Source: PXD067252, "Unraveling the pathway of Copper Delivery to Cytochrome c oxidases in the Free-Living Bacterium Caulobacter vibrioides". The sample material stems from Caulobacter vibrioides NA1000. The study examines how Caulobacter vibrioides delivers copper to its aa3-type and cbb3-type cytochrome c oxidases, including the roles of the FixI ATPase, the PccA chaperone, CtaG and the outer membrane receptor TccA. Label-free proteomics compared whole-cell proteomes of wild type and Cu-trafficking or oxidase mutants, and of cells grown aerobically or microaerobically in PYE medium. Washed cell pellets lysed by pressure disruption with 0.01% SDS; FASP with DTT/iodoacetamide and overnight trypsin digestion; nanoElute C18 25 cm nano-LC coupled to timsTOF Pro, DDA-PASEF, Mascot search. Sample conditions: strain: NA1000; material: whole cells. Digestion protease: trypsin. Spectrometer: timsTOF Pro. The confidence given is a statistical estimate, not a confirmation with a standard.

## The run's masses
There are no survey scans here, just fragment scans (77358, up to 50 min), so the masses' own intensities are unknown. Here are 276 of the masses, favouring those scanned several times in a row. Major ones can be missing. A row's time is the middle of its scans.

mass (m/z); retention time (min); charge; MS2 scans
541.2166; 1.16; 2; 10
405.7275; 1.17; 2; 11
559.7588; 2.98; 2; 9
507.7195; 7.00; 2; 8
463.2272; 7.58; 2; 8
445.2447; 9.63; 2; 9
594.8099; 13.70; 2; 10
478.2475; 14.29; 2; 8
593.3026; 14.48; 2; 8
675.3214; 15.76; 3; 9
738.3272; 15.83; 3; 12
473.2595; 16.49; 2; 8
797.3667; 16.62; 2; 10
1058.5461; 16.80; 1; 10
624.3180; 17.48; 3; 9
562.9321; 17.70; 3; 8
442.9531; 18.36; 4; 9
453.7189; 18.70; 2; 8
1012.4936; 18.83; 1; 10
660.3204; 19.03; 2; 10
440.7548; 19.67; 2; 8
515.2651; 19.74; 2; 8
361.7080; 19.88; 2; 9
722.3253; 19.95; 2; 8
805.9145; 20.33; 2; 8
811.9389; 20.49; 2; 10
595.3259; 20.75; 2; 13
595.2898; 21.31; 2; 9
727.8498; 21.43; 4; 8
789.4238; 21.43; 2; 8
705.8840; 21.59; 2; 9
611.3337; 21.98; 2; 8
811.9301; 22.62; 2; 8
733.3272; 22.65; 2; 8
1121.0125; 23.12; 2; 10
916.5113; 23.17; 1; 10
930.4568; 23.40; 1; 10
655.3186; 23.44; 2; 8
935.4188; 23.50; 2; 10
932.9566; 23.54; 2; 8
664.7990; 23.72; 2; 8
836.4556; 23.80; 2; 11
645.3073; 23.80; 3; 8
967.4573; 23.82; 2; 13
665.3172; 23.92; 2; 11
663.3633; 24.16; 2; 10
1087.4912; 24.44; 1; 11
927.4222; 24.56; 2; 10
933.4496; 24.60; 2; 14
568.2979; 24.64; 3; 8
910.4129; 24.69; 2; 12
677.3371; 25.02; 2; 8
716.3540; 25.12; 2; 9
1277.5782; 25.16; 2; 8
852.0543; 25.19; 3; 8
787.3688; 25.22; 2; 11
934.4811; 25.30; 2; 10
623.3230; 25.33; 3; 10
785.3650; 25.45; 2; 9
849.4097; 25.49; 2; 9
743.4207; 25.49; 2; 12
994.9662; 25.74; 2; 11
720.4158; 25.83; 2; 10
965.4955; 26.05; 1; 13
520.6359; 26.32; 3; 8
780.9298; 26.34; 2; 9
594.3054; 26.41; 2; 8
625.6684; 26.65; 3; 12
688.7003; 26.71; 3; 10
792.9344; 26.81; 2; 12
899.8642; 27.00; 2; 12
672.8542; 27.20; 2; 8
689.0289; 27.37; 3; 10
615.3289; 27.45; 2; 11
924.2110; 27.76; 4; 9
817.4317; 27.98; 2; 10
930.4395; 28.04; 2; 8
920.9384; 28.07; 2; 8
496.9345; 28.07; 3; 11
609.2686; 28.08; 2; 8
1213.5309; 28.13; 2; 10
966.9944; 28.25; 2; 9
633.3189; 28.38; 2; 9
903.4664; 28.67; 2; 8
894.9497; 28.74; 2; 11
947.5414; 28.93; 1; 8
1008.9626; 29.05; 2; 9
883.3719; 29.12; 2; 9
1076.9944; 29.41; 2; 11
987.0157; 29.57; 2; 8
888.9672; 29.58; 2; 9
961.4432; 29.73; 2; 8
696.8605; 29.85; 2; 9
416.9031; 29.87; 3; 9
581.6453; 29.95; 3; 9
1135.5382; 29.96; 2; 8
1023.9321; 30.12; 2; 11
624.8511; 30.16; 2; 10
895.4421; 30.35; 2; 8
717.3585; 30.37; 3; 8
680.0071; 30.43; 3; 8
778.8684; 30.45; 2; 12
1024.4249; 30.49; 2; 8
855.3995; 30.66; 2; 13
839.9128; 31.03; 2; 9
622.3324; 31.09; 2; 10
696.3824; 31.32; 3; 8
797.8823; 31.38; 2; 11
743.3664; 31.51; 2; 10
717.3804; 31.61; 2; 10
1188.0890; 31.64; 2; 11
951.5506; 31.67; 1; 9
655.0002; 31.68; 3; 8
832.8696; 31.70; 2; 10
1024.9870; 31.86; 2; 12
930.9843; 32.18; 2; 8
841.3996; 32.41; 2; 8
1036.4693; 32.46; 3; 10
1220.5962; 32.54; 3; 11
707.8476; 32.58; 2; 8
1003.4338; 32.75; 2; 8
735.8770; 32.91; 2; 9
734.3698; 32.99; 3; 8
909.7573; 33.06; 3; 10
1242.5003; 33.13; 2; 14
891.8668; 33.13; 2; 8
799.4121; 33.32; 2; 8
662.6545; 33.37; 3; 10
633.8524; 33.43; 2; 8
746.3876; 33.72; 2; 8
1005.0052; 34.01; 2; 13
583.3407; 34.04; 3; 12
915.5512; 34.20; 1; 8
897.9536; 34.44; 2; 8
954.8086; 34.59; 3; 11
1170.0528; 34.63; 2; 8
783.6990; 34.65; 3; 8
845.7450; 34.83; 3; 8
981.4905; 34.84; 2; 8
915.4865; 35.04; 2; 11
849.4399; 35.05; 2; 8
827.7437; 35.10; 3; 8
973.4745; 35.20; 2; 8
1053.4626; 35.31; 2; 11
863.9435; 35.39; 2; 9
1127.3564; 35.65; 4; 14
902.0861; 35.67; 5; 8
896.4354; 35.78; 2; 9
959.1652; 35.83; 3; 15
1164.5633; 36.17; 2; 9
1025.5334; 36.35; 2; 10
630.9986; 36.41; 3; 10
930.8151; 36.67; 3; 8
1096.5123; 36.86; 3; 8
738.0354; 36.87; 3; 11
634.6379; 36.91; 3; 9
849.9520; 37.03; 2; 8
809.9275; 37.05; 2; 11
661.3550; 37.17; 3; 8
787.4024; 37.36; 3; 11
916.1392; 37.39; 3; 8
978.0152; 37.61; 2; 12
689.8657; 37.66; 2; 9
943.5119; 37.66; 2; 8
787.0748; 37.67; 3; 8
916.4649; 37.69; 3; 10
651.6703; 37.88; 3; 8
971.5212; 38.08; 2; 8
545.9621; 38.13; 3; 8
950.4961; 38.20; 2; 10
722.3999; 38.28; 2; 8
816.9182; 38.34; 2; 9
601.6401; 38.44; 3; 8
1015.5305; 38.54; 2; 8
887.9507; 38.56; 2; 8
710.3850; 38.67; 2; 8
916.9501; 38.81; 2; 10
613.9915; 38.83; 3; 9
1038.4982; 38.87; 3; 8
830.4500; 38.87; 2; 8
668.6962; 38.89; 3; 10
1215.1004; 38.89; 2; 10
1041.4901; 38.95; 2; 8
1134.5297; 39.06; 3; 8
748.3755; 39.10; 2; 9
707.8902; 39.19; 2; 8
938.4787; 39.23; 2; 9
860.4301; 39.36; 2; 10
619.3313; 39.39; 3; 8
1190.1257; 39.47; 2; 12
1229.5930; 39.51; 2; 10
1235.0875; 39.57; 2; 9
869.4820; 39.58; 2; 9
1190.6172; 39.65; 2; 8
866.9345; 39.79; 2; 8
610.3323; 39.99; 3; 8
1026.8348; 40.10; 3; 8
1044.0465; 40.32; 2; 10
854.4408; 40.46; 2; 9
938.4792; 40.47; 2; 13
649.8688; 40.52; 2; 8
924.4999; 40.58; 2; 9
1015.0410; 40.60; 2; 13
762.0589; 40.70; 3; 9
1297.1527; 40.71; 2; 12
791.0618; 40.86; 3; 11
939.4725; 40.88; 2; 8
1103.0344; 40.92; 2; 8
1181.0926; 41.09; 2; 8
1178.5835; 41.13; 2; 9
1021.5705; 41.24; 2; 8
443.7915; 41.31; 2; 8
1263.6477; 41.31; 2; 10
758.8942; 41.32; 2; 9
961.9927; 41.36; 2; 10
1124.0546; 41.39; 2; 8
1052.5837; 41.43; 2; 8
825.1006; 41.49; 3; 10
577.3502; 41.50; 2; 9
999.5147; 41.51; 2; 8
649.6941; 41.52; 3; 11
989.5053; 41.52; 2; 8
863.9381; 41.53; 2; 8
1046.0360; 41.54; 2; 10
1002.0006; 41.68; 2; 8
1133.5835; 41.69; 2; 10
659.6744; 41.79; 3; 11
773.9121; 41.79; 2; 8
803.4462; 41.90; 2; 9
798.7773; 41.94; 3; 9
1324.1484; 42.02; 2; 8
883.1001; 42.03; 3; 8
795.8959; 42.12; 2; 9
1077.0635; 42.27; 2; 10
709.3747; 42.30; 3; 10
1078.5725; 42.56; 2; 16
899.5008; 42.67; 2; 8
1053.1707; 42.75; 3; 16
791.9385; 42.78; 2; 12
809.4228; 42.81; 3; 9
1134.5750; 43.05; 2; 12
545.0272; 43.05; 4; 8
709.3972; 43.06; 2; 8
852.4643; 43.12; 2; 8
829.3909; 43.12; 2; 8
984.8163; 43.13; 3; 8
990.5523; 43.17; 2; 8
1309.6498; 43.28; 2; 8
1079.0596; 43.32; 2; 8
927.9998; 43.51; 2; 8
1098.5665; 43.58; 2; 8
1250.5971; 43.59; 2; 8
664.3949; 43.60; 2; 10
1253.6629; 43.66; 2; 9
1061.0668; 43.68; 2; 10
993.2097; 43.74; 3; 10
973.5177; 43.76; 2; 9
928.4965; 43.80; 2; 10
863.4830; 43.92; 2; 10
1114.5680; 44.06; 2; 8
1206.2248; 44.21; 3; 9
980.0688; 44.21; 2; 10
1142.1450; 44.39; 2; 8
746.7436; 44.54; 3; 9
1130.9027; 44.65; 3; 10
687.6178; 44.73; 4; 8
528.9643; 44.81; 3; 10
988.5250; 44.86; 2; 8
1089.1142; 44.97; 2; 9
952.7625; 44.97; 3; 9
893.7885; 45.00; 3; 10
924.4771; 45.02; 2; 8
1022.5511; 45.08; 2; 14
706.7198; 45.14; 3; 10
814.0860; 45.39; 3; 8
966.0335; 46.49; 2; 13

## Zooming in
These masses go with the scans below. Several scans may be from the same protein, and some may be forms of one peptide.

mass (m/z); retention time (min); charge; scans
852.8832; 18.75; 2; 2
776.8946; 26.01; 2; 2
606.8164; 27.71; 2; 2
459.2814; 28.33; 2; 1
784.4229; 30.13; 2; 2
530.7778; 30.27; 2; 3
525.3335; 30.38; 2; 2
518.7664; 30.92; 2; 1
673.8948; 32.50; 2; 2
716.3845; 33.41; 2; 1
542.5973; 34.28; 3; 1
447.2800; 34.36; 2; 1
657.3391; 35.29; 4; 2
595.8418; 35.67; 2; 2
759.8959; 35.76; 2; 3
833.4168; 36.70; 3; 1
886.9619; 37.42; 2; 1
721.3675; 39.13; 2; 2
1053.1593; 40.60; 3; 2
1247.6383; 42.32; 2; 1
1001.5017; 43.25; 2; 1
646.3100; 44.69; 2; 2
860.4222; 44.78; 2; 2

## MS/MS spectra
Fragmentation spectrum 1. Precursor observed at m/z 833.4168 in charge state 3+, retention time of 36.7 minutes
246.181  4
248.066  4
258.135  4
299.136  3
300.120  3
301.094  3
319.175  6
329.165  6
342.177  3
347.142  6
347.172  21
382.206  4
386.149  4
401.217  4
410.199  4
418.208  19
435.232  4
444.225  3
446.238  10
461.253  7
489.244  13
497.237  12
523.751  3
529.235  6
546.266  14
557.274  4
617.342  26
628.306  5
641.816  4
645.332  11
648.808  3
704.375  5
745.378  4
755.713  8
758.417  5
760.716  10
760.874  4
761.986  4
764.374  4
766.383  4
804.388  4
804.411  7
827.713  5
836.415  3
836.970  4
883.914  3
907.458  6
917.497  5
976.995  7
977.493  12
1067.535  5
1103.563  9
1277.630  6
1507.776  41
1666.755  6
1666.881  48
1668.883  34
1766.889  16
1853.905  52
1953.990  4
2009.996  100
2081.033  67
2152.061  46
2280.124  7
Call: FAQAAGVSC[+57.0215]VPGHIGEIADTAEAVK (confidence 0.99)
Marked peaks:
y2 246.181
a3 319.175
b3-H2O 329.165
int. AQAA 342.177
b3 347.172
b4 418.208
a5 461.253
b5 489.244
b6-NH3 529.235
b6 546.266
a7 617.342
b7-NH3 628.306
b7 645.332
y15-H2O 2+ 745.378
y23 3+ 760.716
y8 804.411
y9 917.497
y19 2+ 976.995
y19 2+ M+1 977.493
y22-H2O 2+ 1067.535
y11 1103.563
y15 1507.776
y17 1766.889
y18 1853.905
y20 2009.996
y21 2081.033
y22 2152.061
y23 2280.124

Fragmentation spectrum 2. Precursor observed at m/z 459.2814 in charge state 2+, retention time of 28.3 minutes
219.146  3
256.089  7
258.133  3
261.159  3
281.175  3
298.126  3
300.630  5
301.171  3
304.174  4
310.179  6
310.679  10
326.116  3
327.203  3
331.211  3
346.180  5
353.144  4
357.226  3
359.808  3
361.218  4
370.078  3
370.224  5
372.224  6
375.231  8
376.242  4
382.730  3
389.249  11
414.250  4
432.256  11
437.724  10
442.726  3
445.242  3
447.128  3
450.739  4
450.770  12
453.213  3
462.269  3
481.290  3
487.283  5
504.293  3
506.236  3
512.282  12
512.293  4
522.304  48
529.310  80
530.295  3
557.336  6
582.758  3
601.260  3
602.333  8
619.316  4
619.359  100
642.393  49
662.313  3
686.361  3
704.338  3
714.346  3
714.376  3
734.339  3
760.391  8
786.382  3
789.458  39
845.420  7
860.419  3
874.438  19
Call: KFLPSIGR (confidence 0.98)
Marked peaks:
b7 2+ 372.224
b3 389.249
y4-H2O 414.250
y4 432.256
int. FLPS 445.242
p-NH3 2+ 450.770
y5-NH3 512.282
y5 529.310
y6 642.393
y7 789.458

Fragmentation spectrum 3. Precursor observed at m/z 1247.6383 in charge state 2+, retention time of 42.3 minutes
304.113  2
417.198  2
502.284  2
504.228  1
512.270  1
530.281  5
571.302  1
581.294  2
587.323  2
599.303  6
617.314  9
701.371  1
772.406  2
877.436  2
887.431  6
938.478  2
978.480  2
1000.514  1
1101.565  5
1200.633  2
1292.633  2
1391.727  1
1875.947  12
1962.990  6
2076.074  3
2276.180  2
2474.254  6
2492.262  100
Call: unidentified
A peptide near this m/z would explain some peaks: TDSLLSPYTSNIVTLDANNNIAR (2+), giving b3 304.113, b4 417.198, b5 530.281, y5 587.323, b6 617.314, y6 701.371, y7 772.406, b8 877.436, y8 887.431, b9 978.480, y9 1000.514, y10 1101.565, y11 1200.633, b12 1292.633, y17 1875.947, y18 1962.990, y19 2076.074, y21 2276.180

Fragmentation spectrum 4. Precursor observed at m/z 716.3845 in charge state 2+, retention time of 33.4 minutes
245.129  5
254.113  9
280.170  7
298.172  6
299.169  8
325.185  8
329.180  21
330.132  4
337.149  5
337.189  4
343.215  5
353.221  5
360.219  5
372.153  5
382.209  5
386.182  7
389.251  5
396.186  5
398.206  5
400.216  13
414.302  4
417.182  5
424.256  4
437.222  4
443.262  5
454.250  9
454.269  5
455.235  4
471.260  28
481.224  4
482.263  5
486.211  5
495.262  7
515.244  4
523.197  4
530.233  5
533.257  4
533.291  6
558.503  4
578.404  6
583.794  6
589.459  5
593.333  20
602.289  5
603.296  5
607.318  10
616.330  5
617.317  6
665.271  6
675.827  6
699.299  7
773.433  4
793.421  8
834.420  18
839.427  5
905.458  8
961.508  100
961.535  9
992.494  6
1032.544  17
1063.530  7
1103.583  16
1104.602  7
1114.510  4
Call: TVQAAPAAEGFTIR (confidence 0.99)
Marked peaks:
int. VQA 299.169
b3 329.180
b4-H2O 382.209
y3 389.251
b4 400.216
a5 443.262
b5 471.260
y5 593.333
y12-H2O 2+ 607.318
y12 2+ 616.330
y7 793.421
b9 839.427
y9 961.508
y10 1032.544
y11 1103.583

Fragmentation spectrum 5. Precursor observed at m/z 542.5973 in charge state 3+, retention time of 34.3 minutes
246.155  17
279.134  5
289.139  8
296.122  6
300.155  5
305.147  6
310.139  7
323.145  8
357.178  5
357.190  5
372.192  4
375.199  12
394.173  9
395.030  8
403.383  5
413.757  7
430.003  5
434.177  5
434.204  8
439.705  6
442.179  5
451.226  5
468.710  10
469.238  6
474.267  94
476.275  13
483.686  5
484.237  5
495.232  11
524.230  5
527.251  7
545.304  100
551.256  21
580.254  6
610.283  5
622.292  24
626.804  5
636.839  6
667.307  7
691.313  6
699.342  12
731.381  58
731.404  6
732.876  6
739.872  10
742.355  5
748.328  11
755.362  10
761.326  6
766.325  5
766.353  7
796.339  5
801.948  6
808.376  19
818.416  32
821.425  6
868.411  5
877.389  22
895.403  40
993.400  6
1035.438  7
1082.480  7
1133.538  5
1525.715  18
Call: VEGAHGAWSWAVEAR (confidence 0.99)
Marked peaks:
y2 246.155
int. AVE 300.155
int. GAHG 323.145
b4 357.178
y3-H2O 357.190
y3 375.199
y4 474.267
y5 545.304
b6 551.256
b7 622.292
y11-NH3 2+ 626.804
y13 2+ 699.342
y6 731.381
b8 808.376
y7 818.416
b9-H2O 877.389
b9 895.403

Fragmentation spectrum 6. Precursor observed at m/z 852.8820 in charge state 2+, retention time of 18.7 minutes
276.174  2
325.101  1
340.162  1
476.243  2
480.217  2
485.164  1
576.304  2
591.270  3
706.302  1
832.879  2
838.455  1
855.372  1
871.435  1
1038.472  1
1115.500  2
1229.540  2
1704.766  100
Call: GVIEAREDEDDAETR (confidence 0.60); something unlisted (confidence 0.40)
Marked peaks:
y4 476.243
y5 591.270
y6 706.302
b11 1229.540
p 1704.766

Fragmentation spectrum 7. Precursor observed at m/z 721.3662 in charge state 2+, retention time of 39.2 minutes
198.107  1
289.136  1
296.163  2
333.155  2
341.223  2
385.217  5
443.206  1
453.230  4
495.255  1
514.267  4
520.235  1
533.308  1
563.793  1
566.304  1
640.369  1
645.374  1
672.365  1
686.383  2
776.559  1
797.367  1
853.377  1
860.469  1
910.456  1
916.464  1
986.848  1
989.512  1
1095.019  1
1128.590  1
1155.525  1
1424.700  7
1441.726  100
Call: RLDFLSQEFMR (confidence 0.90)
Marked peaks:
y2-NH3 289.136
b3 385.217
y3 453.230
b8 2+ 495.255
b5 645.374
y6 797.367
b7 860.469
y7 910.456
b8 989.512
y9-NH3 1155.525
p 1441.726

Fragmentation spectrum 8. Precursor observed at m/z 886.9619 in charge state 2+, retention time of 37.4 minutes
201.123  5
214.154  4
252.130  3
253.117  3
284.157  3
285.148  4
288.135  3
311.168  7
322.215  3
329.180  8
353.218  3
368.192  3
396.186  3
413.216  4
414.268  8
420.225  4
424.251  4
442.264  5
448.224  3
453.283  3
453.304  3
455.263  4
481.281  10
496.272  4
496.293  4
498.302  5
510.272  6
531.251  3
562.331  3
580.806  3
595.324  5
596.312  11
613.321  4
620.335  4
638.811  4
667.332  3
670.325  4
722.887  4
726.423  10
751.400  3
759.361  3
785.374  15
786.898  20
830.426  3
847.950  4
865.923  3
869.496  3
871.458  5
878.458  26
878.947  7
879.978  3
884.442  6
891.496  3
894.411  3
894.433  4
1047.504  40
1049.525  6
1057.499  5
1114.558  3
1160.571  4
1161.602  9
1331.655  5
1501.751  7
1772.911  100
Call: TVAGLGNIYVC[+57.0215]EALHR (confidence 0.99)
Marked peaks:
b2 201.123
b4-H2O 311.168
b4 329.180
a5 414.268
b5-H2O 424.251
b5 442.264
b6-H2O 481.281
y4 496.293
y9 2+ 580.806
b7-H2O 595.324
b7-NH3 596.312
b7 613.321
b8 726.423
y6 785.374
y14 2+ 786.898
b9-H2O 871.458
p-NH3 2+ 878.458
y7 884.442
y8 1047.504
y9 1160.571
y11 1331.655
y13 1501.751
p 1772.911

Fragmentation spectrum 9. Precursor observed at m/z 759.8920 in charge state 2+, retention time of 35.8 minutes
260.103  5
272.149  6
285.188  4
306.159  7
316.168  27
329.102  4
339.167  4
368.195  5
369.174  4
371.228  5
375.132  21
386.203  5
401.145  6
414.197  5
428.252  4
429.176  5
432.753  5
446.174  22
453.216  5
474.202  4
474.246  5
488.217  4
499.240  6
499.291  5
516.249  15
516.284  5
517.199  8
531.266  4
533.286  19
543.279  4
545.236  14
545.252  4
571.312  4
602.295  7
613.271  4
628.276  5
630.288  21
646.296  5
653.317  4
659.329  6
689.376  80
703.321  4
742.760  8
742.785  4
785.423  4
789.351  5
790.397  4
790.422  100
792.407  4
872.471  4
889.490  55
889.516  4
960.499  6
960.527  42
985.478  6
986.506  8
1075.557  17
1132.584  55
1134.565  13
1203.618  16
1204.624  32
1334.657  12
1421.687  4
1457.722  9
Call: AIMAGDAVTGVQVMR (confidence 0.99)
Marked peaks:
y2 306.159
b3 316.168
int. MAGD 375.132
int. TGVQ 386.203
y4 533.286
a7 602.295
b7 630.288
y6 689.376
y7 790.422
y8-NH3 872.471
y8 889.490
y9 960.527
b11 986.506
y10 1075.557
y11 1132.584
y12 1203.618
y13 1334.657

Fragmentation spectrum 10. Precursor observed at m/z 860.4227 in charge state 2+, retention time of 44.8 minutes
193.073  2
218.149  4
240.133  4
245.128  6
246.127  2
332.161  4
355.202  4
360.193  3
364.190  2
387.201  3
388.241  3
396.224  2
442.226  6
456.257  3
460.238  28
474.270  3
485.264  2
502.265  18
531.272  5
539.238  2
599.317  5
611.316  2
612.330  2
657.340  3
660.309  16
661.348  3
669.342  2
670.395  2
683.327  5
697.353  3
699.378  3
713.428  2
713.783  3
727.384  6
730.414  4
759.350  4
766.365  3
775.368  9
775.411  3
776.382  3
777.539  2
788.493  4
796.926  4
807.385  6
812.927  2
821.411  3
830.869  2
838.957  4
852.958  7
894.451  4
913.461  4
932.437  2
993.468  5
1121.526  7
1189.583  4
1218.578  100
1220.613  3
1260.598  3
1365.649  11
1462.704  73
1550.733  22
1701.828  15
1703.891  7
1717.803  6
Call: GLSPFPGAWFEAPSEK (confidence 0.99)
Marked peaks:
b3-H2O 240.133
int. PF 245.128
int. SPF 332.161
b4 355.202
y4-H2O 442.226
y4 460.238
a5 474.270
b5 502.265
y5 531.272
b6 599.317
y6 660.309
y12 2+ 683.327
a8 699.378
b8 727.384
y14-H2O 2+ 766.365
y14 2+ 775.368
y7 807.385
b9 913.461
y8 993.468
y10 1121.526
b11 1189.583
y11 1218.578
b12 1260.598
y12 1365.649
y13 1462.704

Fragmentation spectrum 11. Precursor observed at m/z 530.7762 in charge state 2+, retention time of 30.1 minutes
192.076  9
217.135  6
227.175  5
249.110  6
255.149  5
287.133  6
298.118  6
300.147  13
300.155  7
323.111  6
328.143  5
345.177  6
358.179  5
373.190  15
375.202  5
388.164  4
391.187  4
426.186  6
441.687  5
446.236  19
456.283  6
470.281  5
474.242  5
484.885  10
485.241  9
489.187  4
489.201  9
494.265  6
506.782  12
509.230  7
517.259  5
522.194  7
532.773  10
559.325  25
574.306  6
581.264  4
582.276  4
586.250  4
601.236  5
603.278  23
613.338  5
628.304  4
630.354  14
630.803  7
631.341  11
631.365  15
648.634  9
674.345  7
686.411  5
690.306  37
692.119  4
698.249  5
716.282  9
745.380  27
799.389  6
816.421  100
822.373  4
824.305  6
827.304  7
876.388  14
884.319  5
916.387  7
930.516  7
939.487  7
Call: MLADAIAAER (confidence 0.99)
Marked peaks:
a2 217.135
y2-NH3 287.133
int. LAD 300.155
y3-NH3 358.179
y7 2+ 373.190
y3 375.202
y4 446.236
y5 559.325
y6-NH3 613.338
y6 630.354
y7 745.380
y8-NH3 799.389
y8 816.421

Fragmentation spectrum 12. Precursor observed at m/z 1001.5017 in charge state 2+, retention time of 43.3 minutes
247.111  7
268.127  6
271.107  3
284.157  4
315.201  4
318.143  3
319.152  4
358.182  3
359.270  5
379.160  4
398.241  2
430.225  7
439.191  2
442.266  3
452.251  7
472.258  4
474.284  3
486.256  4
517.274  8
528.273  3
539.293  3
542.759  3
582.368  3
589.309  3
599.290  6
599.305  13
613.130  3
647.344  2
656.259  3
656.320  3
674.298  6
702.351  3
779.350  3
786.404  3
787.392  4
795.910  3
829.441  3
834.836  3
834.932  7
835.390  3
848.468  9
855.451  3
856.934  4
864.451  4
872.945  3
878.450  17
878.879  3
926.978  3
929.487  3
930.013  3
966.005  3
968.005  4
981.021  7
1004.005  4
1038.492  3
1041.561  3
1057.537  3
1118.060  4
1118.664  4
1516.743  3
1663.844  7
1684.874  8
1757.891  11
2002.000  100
Call: APTSIEGPDGLRFETIAPM (confidence 0.90)
Marked peaks:
y2 247.111
y3 318.143
b5-H2O 452.251
y9 2+ 539.293
b6 599.305
b7 656.320
y13 2+ 702.351
b15 2+ 786.404
b17 2+ 878.450
b18 2+ 926.978
b11 1038.492
b16 1684.874
p 2002.000

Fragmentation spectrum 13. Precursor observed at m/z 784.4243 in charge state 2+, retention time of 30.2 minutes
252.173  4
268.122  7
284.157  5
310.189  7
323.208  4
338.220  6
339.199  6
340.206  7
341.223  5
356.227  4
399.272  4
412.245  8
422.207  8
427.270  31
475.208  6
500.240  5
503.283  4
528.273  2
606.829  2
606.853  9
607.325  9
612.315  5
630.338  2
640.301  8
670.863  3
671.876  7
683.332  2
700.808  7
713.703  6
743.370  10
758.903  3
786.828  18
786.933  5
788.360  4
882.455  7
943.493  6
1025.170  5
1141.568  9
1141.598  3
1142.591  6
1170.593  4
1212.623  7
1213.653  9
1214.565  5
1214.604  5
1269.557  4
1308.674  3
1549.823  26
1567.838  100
Call: NLKAPTSIEGPDGLR (confidence 0.90)
Marked peaks:
b3-H2O 338.220
b3-NH3 339.199
b3 356.227
a4 399.272
b4 427.270
b12 2+ 612.315
y13 2+ 670.863
y7 743.370
y9 943.493
y11 1141.598
y12 1212.623
p 1567.838

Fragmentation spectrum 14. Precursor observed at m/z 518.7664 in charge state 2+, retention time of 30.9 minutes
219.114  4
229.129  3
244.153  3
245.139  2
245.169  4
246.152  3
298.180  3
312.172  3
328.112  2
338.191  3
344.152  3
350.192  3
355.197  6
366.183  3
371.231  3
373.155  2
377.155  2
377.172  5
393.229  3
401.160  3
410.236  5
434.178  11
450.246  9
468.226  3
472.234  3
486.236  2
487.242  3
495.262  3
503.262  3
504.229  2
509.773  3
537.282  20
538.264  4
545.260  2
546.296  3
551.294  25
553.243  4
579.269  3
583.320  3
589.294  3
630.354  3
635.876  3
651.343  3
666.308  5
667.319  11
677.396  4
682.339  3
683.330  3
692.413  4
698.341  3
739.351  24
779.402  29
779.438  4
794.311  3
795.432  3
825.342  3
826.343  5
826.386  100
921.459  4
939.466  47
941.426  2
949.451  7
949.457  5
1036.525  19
Call: PLSGMTGFAR (confidence 0.99)
Marked peaks:
int. FA 219.114
y2-NH3 229.129
y2 246.152
b3 298.180
b4 355.197
y3 393.229
y4 450.246
b5-H2O 468.226
b5 486.236
y5 551.294
y6 682.339
y7 739.351
y8 826.386
y9-H2O 921.459
y9 939.466
p 1036.525

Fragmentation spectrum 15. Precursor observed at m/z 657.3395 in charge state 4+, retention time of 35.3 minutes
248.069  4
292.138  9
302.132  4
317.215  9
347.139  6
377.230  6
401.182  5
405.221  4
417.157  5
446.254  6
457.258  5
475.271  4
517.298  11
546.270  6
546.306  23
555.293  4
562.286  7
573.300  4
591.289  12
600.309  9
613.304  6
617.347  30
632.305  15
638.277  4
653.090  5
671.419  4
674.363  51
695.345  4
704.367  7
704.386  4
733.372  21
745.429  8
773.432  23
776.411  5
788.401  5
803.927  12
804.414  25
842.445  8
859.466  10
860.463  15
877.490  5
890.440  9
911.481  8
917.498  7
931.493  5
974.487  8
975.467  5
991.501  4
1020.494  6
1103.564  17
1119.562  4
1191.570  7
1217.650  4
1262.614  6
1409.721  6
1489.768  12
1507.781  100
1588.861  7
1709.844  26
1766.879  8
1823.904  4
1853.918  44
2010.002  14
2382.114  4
Relative to scan 1, the neutral mass is about 128.10 Da heavier. The peaks in common include that scan's y8, y9, y11, y15, y17, y18 and y20. Shifted by that mass: that scan's b3 to 475.271 (b4 here), b4 to 546.306 (b5 here), b5 to 617.347 (b6 here), b6 to 674.363 (b7 here), b7 to 773.432 (b8 here).
Call: KFAQAAGVSC[+57.0215]VPGHIGEIADTAEAVK (confidence 0.99)
Marked peaks:
int. SC[+57.0215] 248.069
int. PGH 292.138
y3 317.215
int. VSC[+57.0215] 347.139
b4-H2O 457.258
b4 475.271
y5 517.298
b5 546.306
int. PGHIGE 591.289
b6-NH3 600.309
b6 617.347
p-NH3 4+ 653.090
b7 674.363
y7 733.372
b8 773.432
y16 2+ 803.927
y8 804.414
b9-H2O 842.445
b9 860.463
y9 917.498
b10 1020.494
y11 1103.564
b11 1119.562
y15-H2O 1489.768
y15 1507.781
b17 1709.844
y17 1766.879
y18 1853.918
y20 2010.002

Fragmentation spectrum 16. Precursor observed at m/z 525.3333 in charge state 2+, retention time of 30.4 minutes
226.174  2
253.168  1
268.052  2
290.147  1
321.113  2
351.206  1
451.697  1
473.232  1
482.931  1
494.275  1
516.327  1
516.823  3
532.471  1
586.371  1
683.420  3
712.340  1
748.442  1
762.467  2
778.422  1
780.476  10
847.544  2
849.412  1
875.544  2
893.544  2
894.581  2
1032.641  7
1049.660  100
Call: RLPPLNALR (confidence 0.99)
Marked peaks:
b2-NH3 253.168
p-H2O 2+ 516.327
p-NH3 2+ 516.823
y5 586.371
y6 683.420
b7 762.467
y7 780.476
b8 875.544
y8 893.544
p 1049.660

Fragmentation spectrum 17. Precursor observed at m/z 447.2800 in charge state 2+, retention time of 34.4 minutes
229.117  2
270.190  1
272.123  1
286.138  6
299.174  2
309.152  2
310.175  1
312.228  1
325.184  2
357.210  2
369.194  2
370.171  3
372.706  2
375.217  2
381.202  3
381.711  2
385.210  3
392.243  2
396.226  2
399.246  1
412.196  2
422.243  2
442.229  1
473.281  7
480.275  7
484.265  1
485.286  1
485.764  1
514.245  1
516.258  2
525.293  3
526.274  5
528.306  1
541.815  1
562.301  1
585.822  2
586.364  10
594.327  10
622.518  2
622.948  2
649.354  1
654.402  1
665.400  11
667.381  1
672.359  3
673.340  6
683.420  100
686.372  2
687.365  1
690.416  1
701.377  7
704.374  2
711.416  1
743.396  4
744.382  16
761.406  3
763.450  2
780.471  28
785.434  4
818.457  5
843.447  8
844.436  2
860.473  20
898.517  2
Relative to scan 16, the neutral mass is about 156.11 Da lighter. The peaks in common include scan 16's y5, y6 and y7.
Call: LPPLNALR (confidence 0.95)
Marked peaks:
y2-H2O 270.190
int. LNA 299.174
int. PLN 325.184
int. PLNA 396.226
int. PPLN 422.243
y4 473.281
y5 586.364
y6 683.420
y7-NH3 763.450
y7 780.471

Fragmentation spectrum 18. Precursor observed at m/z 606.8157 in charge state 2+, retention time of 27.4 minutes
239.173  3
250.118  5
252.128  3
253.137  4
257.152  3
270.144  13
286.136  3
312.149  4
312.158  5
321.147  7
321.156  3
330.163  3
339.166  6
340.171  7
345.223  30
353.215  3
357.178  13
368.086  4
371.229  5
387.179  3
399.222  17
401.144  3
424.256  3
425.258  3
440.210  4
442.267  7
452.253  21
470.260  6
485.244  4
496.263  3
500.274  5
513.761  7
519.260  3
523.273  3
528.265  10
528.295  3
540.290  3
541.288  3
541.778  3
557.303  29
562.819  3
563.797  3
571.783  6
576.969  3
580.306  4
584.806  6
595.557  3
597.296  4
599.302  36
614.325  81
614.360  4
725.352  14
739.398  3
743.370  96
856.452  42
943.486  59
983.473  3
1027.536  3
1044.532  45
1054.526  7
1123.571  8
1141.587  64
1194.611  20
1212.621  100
Compared with scan 13, this peptide measures about 355.22 Da lighter. The peaks in common include that scan's y7, y9 and y11.
Call: APTSIEGPDGLR (confidence 0.99)
Marked peaks:
b3 270.144
int. SIE 330.163
b4-H2O 339.166
y3 345.223
b4 357.178
int. PTSI 399.222
a5 442.267
b5-H2O 452.253
b5 470.260
y10-H2O 2+ 513.761
int. PTSIE 528.265
y5 557.303
y6-NH3 597.296
b6 599.302
y6 614.325
y7-H2O 725.352
y7 743.370
y8 856.452
y9 943.486
y10 1044.532
y11-H2O 1123.571
y11 1141.587
p 1212.621

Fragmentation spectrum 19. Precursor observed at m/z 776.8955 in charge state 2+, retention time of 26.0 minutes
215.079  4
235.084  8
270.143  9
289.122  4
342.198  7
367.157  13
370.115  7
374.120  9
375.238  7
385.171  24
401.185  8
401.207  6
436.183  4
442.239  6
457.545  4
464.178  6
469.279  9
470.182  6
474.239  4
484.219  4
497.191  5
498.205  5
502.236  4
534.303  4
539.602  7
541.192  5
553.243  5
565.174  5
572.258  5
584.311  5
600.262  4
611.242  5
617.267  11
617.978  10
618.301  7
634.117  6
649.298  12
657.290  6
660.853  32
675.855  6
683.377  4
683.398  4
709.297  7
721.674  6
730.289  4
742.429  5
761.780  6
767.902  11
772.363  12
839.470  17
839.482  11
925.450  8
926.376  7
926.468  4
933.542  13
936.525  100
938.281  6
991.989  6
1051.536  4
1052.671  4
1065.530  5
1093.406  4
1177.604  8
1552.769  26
Call: MTPATDPPAAPGAVTR (confidence 0.90)
Marked peaks:
y3 375.238
b4 401.185
a5 474.239
b5-H2O 484.219
b5 502.236
b6 617.267
y14 2+ 660.853
y8 742.429
p-H2O 2+ 767.902
y9 839.470
y10 936.525
y11 1051.536

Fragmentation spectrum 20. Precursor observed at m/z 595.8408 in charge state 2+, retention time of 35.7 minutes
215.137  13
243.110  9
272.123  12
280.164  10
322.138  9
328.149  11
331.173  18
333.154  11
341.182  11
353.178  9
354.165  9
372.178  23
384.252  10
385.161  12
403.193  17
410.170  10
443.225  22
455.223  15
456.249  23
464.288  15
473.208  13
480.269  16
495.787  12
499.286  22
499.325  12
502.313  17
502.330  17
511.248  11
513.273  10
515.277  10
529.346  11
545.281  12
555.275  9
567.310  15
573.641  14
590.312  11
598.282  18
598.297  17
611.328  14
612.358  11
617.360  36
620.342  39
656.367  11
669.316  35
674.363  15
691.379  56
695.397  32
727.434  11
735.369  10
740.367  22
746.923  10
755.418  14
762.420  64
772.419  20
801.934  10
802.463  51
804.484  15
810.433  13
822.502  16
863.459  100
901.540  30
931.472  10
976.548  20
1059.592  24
Call: LTLTAAPSFAAK (confidence 0.99)
Marked peaks:
b2 215.137
int. TAAP 341.182
y10-NH3 2+ 480.269
y6 620.342
y7-NH3 674.363
y7 691.379
a8 727.434
b8 755.418
y8 762.420
y9 863.459
y10 976.548
y11-H2O 1059.592

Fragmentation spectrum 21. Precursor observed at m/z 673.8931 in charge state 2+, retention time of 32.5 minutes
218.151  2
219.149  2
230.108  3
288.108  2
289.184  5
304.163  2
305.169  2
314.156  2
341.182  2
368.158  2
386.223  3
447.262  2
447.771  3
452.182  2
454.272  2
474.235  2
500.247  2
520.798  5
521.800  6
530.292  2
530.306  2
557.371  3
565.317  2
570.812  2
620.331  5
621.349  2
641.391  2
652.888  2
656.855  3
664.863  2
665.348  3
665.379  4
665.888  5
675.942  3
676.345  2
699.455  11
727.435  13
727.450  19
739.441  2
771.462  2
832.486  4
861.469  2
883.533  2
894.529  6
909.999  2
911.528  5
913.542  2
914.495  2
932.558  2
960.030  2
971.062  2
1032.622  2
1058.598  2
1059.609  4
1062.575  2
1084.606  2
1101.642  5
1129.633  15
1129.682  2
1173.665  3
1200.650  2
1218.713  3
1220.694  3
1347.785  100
Call: RLTLTAAPSFAAK (confidence 0.90)
Marked peaks:
y2 218.151
y3 289.184
int. TAAP 341.182
b9-H2O 2+ 447.262
int. PSFAA 474.235
b10-H2O 2+ 520.798
y11-H2O 2+ 530.292
b11 2+ 565.317
y6 620.331
p-NH3 2+ 665.379
b7 727.450
a9 883.533
b9 911.528
b10 1058.598
a11 1101.642
b11 1129.633
y12-NH3 1173.665
b12 1200.650

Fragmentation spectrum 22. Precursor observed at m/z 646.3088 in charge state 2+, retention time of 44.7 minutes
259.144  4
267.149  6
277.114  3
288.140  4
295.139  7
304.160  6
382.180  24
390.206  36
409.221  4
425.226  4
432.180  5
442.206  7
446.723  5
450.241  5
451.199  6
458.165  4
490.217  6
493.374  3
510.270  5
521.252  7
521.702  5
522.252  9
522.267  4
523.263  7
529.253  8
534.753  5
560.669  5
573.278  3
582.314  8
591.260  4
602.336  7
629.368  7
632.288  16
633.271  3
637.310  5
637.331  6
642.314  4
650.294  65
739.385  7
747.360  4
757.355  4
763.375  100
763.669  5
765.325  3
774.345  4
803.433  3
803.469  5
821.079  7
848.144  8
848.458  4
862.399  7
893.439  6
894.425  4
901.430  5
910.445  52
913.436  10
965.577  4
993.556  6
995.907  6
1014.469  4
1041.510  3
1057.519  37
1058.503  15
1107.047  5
Call: SFFFLEMNTR (confidence 0.99)
Marked peaks:
y2-NH3 259.144
b3 382.180
y3 390.206
y7-H2O 2+ 446.723
y4 521.252
b4 529.253
y5-H2O 632.288
y5-NH3 633.271
p-H2O 2+ 637.310
y5 650.294
y6 763.375
y7 910.445
y8 1057.519

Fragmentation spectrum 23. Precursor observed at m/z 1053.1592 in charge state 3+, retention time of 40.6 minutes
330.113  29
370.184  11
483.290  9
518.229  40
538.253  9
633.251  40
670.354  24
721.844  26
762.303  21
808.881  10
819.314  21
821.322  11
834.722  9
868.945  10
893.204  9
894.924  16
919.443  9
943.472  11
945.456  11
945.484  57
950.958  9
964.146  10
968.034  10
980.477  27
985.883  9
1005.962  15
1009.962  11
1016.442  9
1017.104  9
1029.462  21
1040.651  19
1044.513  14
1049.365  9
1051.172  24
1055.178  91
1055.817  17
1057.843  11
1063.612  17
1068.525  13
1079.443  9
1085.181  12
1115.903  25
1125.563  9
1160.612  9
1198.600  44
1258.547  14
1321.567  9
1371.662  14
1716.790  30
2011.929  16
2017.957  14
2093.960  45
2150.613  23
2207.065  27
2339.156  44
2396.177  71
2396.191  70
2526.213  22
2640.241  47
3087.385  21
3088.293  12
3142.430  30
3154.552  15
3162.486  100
Call: MSEGLDEGPILMSQQVAIADDDTAASLHDK (confidence 0.90)
Marked peaks:
b3-H2O 330.113
b5 518.229
b6 633.251
y6 670.354
y14 2+ 721.844
b7 762.303
b8 819.314
y28 3+ 980.477
b10 1029.462
y23 2+ 1198.600
y12 1258.547
y13 1371.662
y22 2339.156
y23 2396.177
y25 2640.241

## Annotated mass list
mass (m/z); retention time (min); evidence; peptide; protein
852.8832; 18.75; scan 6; GVIEAREDEDDAETR (uncertain); YicC-family protein (A0A0H3C858), if the peptide is right
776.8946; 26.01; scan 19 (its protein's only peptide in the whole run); MTPATDPPAAPGAVTR; MFS transporter (A0A0H3C619) (rests on one peptide)
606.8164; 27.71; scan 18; APTSIEGPDGLR; Uncharacterized protein (A0A0H3C4U1)
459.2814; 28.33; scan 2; KFLPSIGR; propionyl-CoA carboxylase (A0A0H3CA85)
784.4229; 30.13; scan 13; NLKAPTSIEGPDGLR; Uncharacterized protein (A0A0H3C4U1)
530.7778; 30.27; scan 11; MLADAIAAER; ABC2-family membrane transporter (A0A0H3C7U3)
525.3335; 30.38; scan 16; RLPPLNALR; LysR-family transcriptional regulator (A0A0H3C7A7)
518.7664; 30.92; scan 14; PLSGMTGFAR; YicC-family protein (A0A0H3C858)
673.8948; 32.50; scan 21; RLTLTAAPSFAAK; LysR-family transcriptional regulator (A0A0H3C7A7)
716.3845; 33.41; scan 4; TVQAAPAAEGFTIR; propionyl-CoA carboxylase (A0A0H3CA85)
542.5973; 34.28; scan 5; VEGAHGAWSWAVEAR; YicC-family protein (A0A0H3C858)
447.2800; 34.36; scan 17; LPPLNALR; LysR-family transcriptional regulator (A0A0H3C7A7)
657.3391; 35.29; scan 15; KFAQAAGVSC[+57.0215]VPGHIGEIADTAEAVK; propionyl-CoA carboxylase (A0A0H3CA85)
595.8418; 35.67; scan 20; LTLTAAPSFAAK; LysR-family transcriptional regulator (A0A0H3C7A7)
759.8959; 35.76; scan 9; AIMAGDAVTGVQVMR; fmt
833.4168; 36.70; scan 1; FAQAAGVSC[+57.0215]VPGHIGEIADTAEAVK; propionyl-CoA carboxylase (A0A0H3CA85)
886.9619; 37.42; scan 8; TVAGLGNIYVC[+57.0215]EALHR; mutM
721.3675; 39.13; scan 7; RLDFLSQEFMR; YicC-family protein (A0A0H3C858)
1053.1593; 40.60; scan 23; MSEGLDEGPILMSQQVAIADDDTAASLHDK; fmt
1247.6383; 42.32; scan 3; unassigned; -
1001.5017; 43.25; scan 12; APTSIEGPDGLRFETIAPM; Uncharacterized protein (A0A0H3C4U1)
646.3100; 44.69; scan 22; SFFFLEMNTR; propionyl-CoA carboxylase (A0A0H3CA85)
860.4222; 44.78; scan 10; GLSPFPGAWFEAPSEK; fmt

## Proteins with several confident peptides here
- Scans 1, 2, 4, 15 and 22: 5 peptides of propionyl-CoA carboxylase (CCNA_02261, A0A0H3CA85). These scans cover residues 121-146, 283-292, 347-354 and 556-569 of its 669 residues.
- Scans 5, 7 and 14: 3 peptides of YicC-family protein (CCNA_01752, A0A0H3C858). These scans cover residues 2-26 and 247-257 of its 293 residues. Scan 6 may belong here too.
- Scans 9, 10 and 23: 3 peptides of Methionyl-tRNA formyltransferase (fmt, B8GYF1). These scans cover residues 123-167 and 226-241 of its 308 residues.
- Scans 12, 13 and 18: 3 peptides of Uncharacterized protein (CCNA_00499, A0A0H3C4U1). These scans cover residues 100-121 of its 121 residues.
- Scans 16, 17, 20 and 21: 4 peptides of LysR-family transcriptional regulator (CCNA_01174, A0A0H3C7A7). These scans cover residues 9-17 and 100-112 of its 318 residues.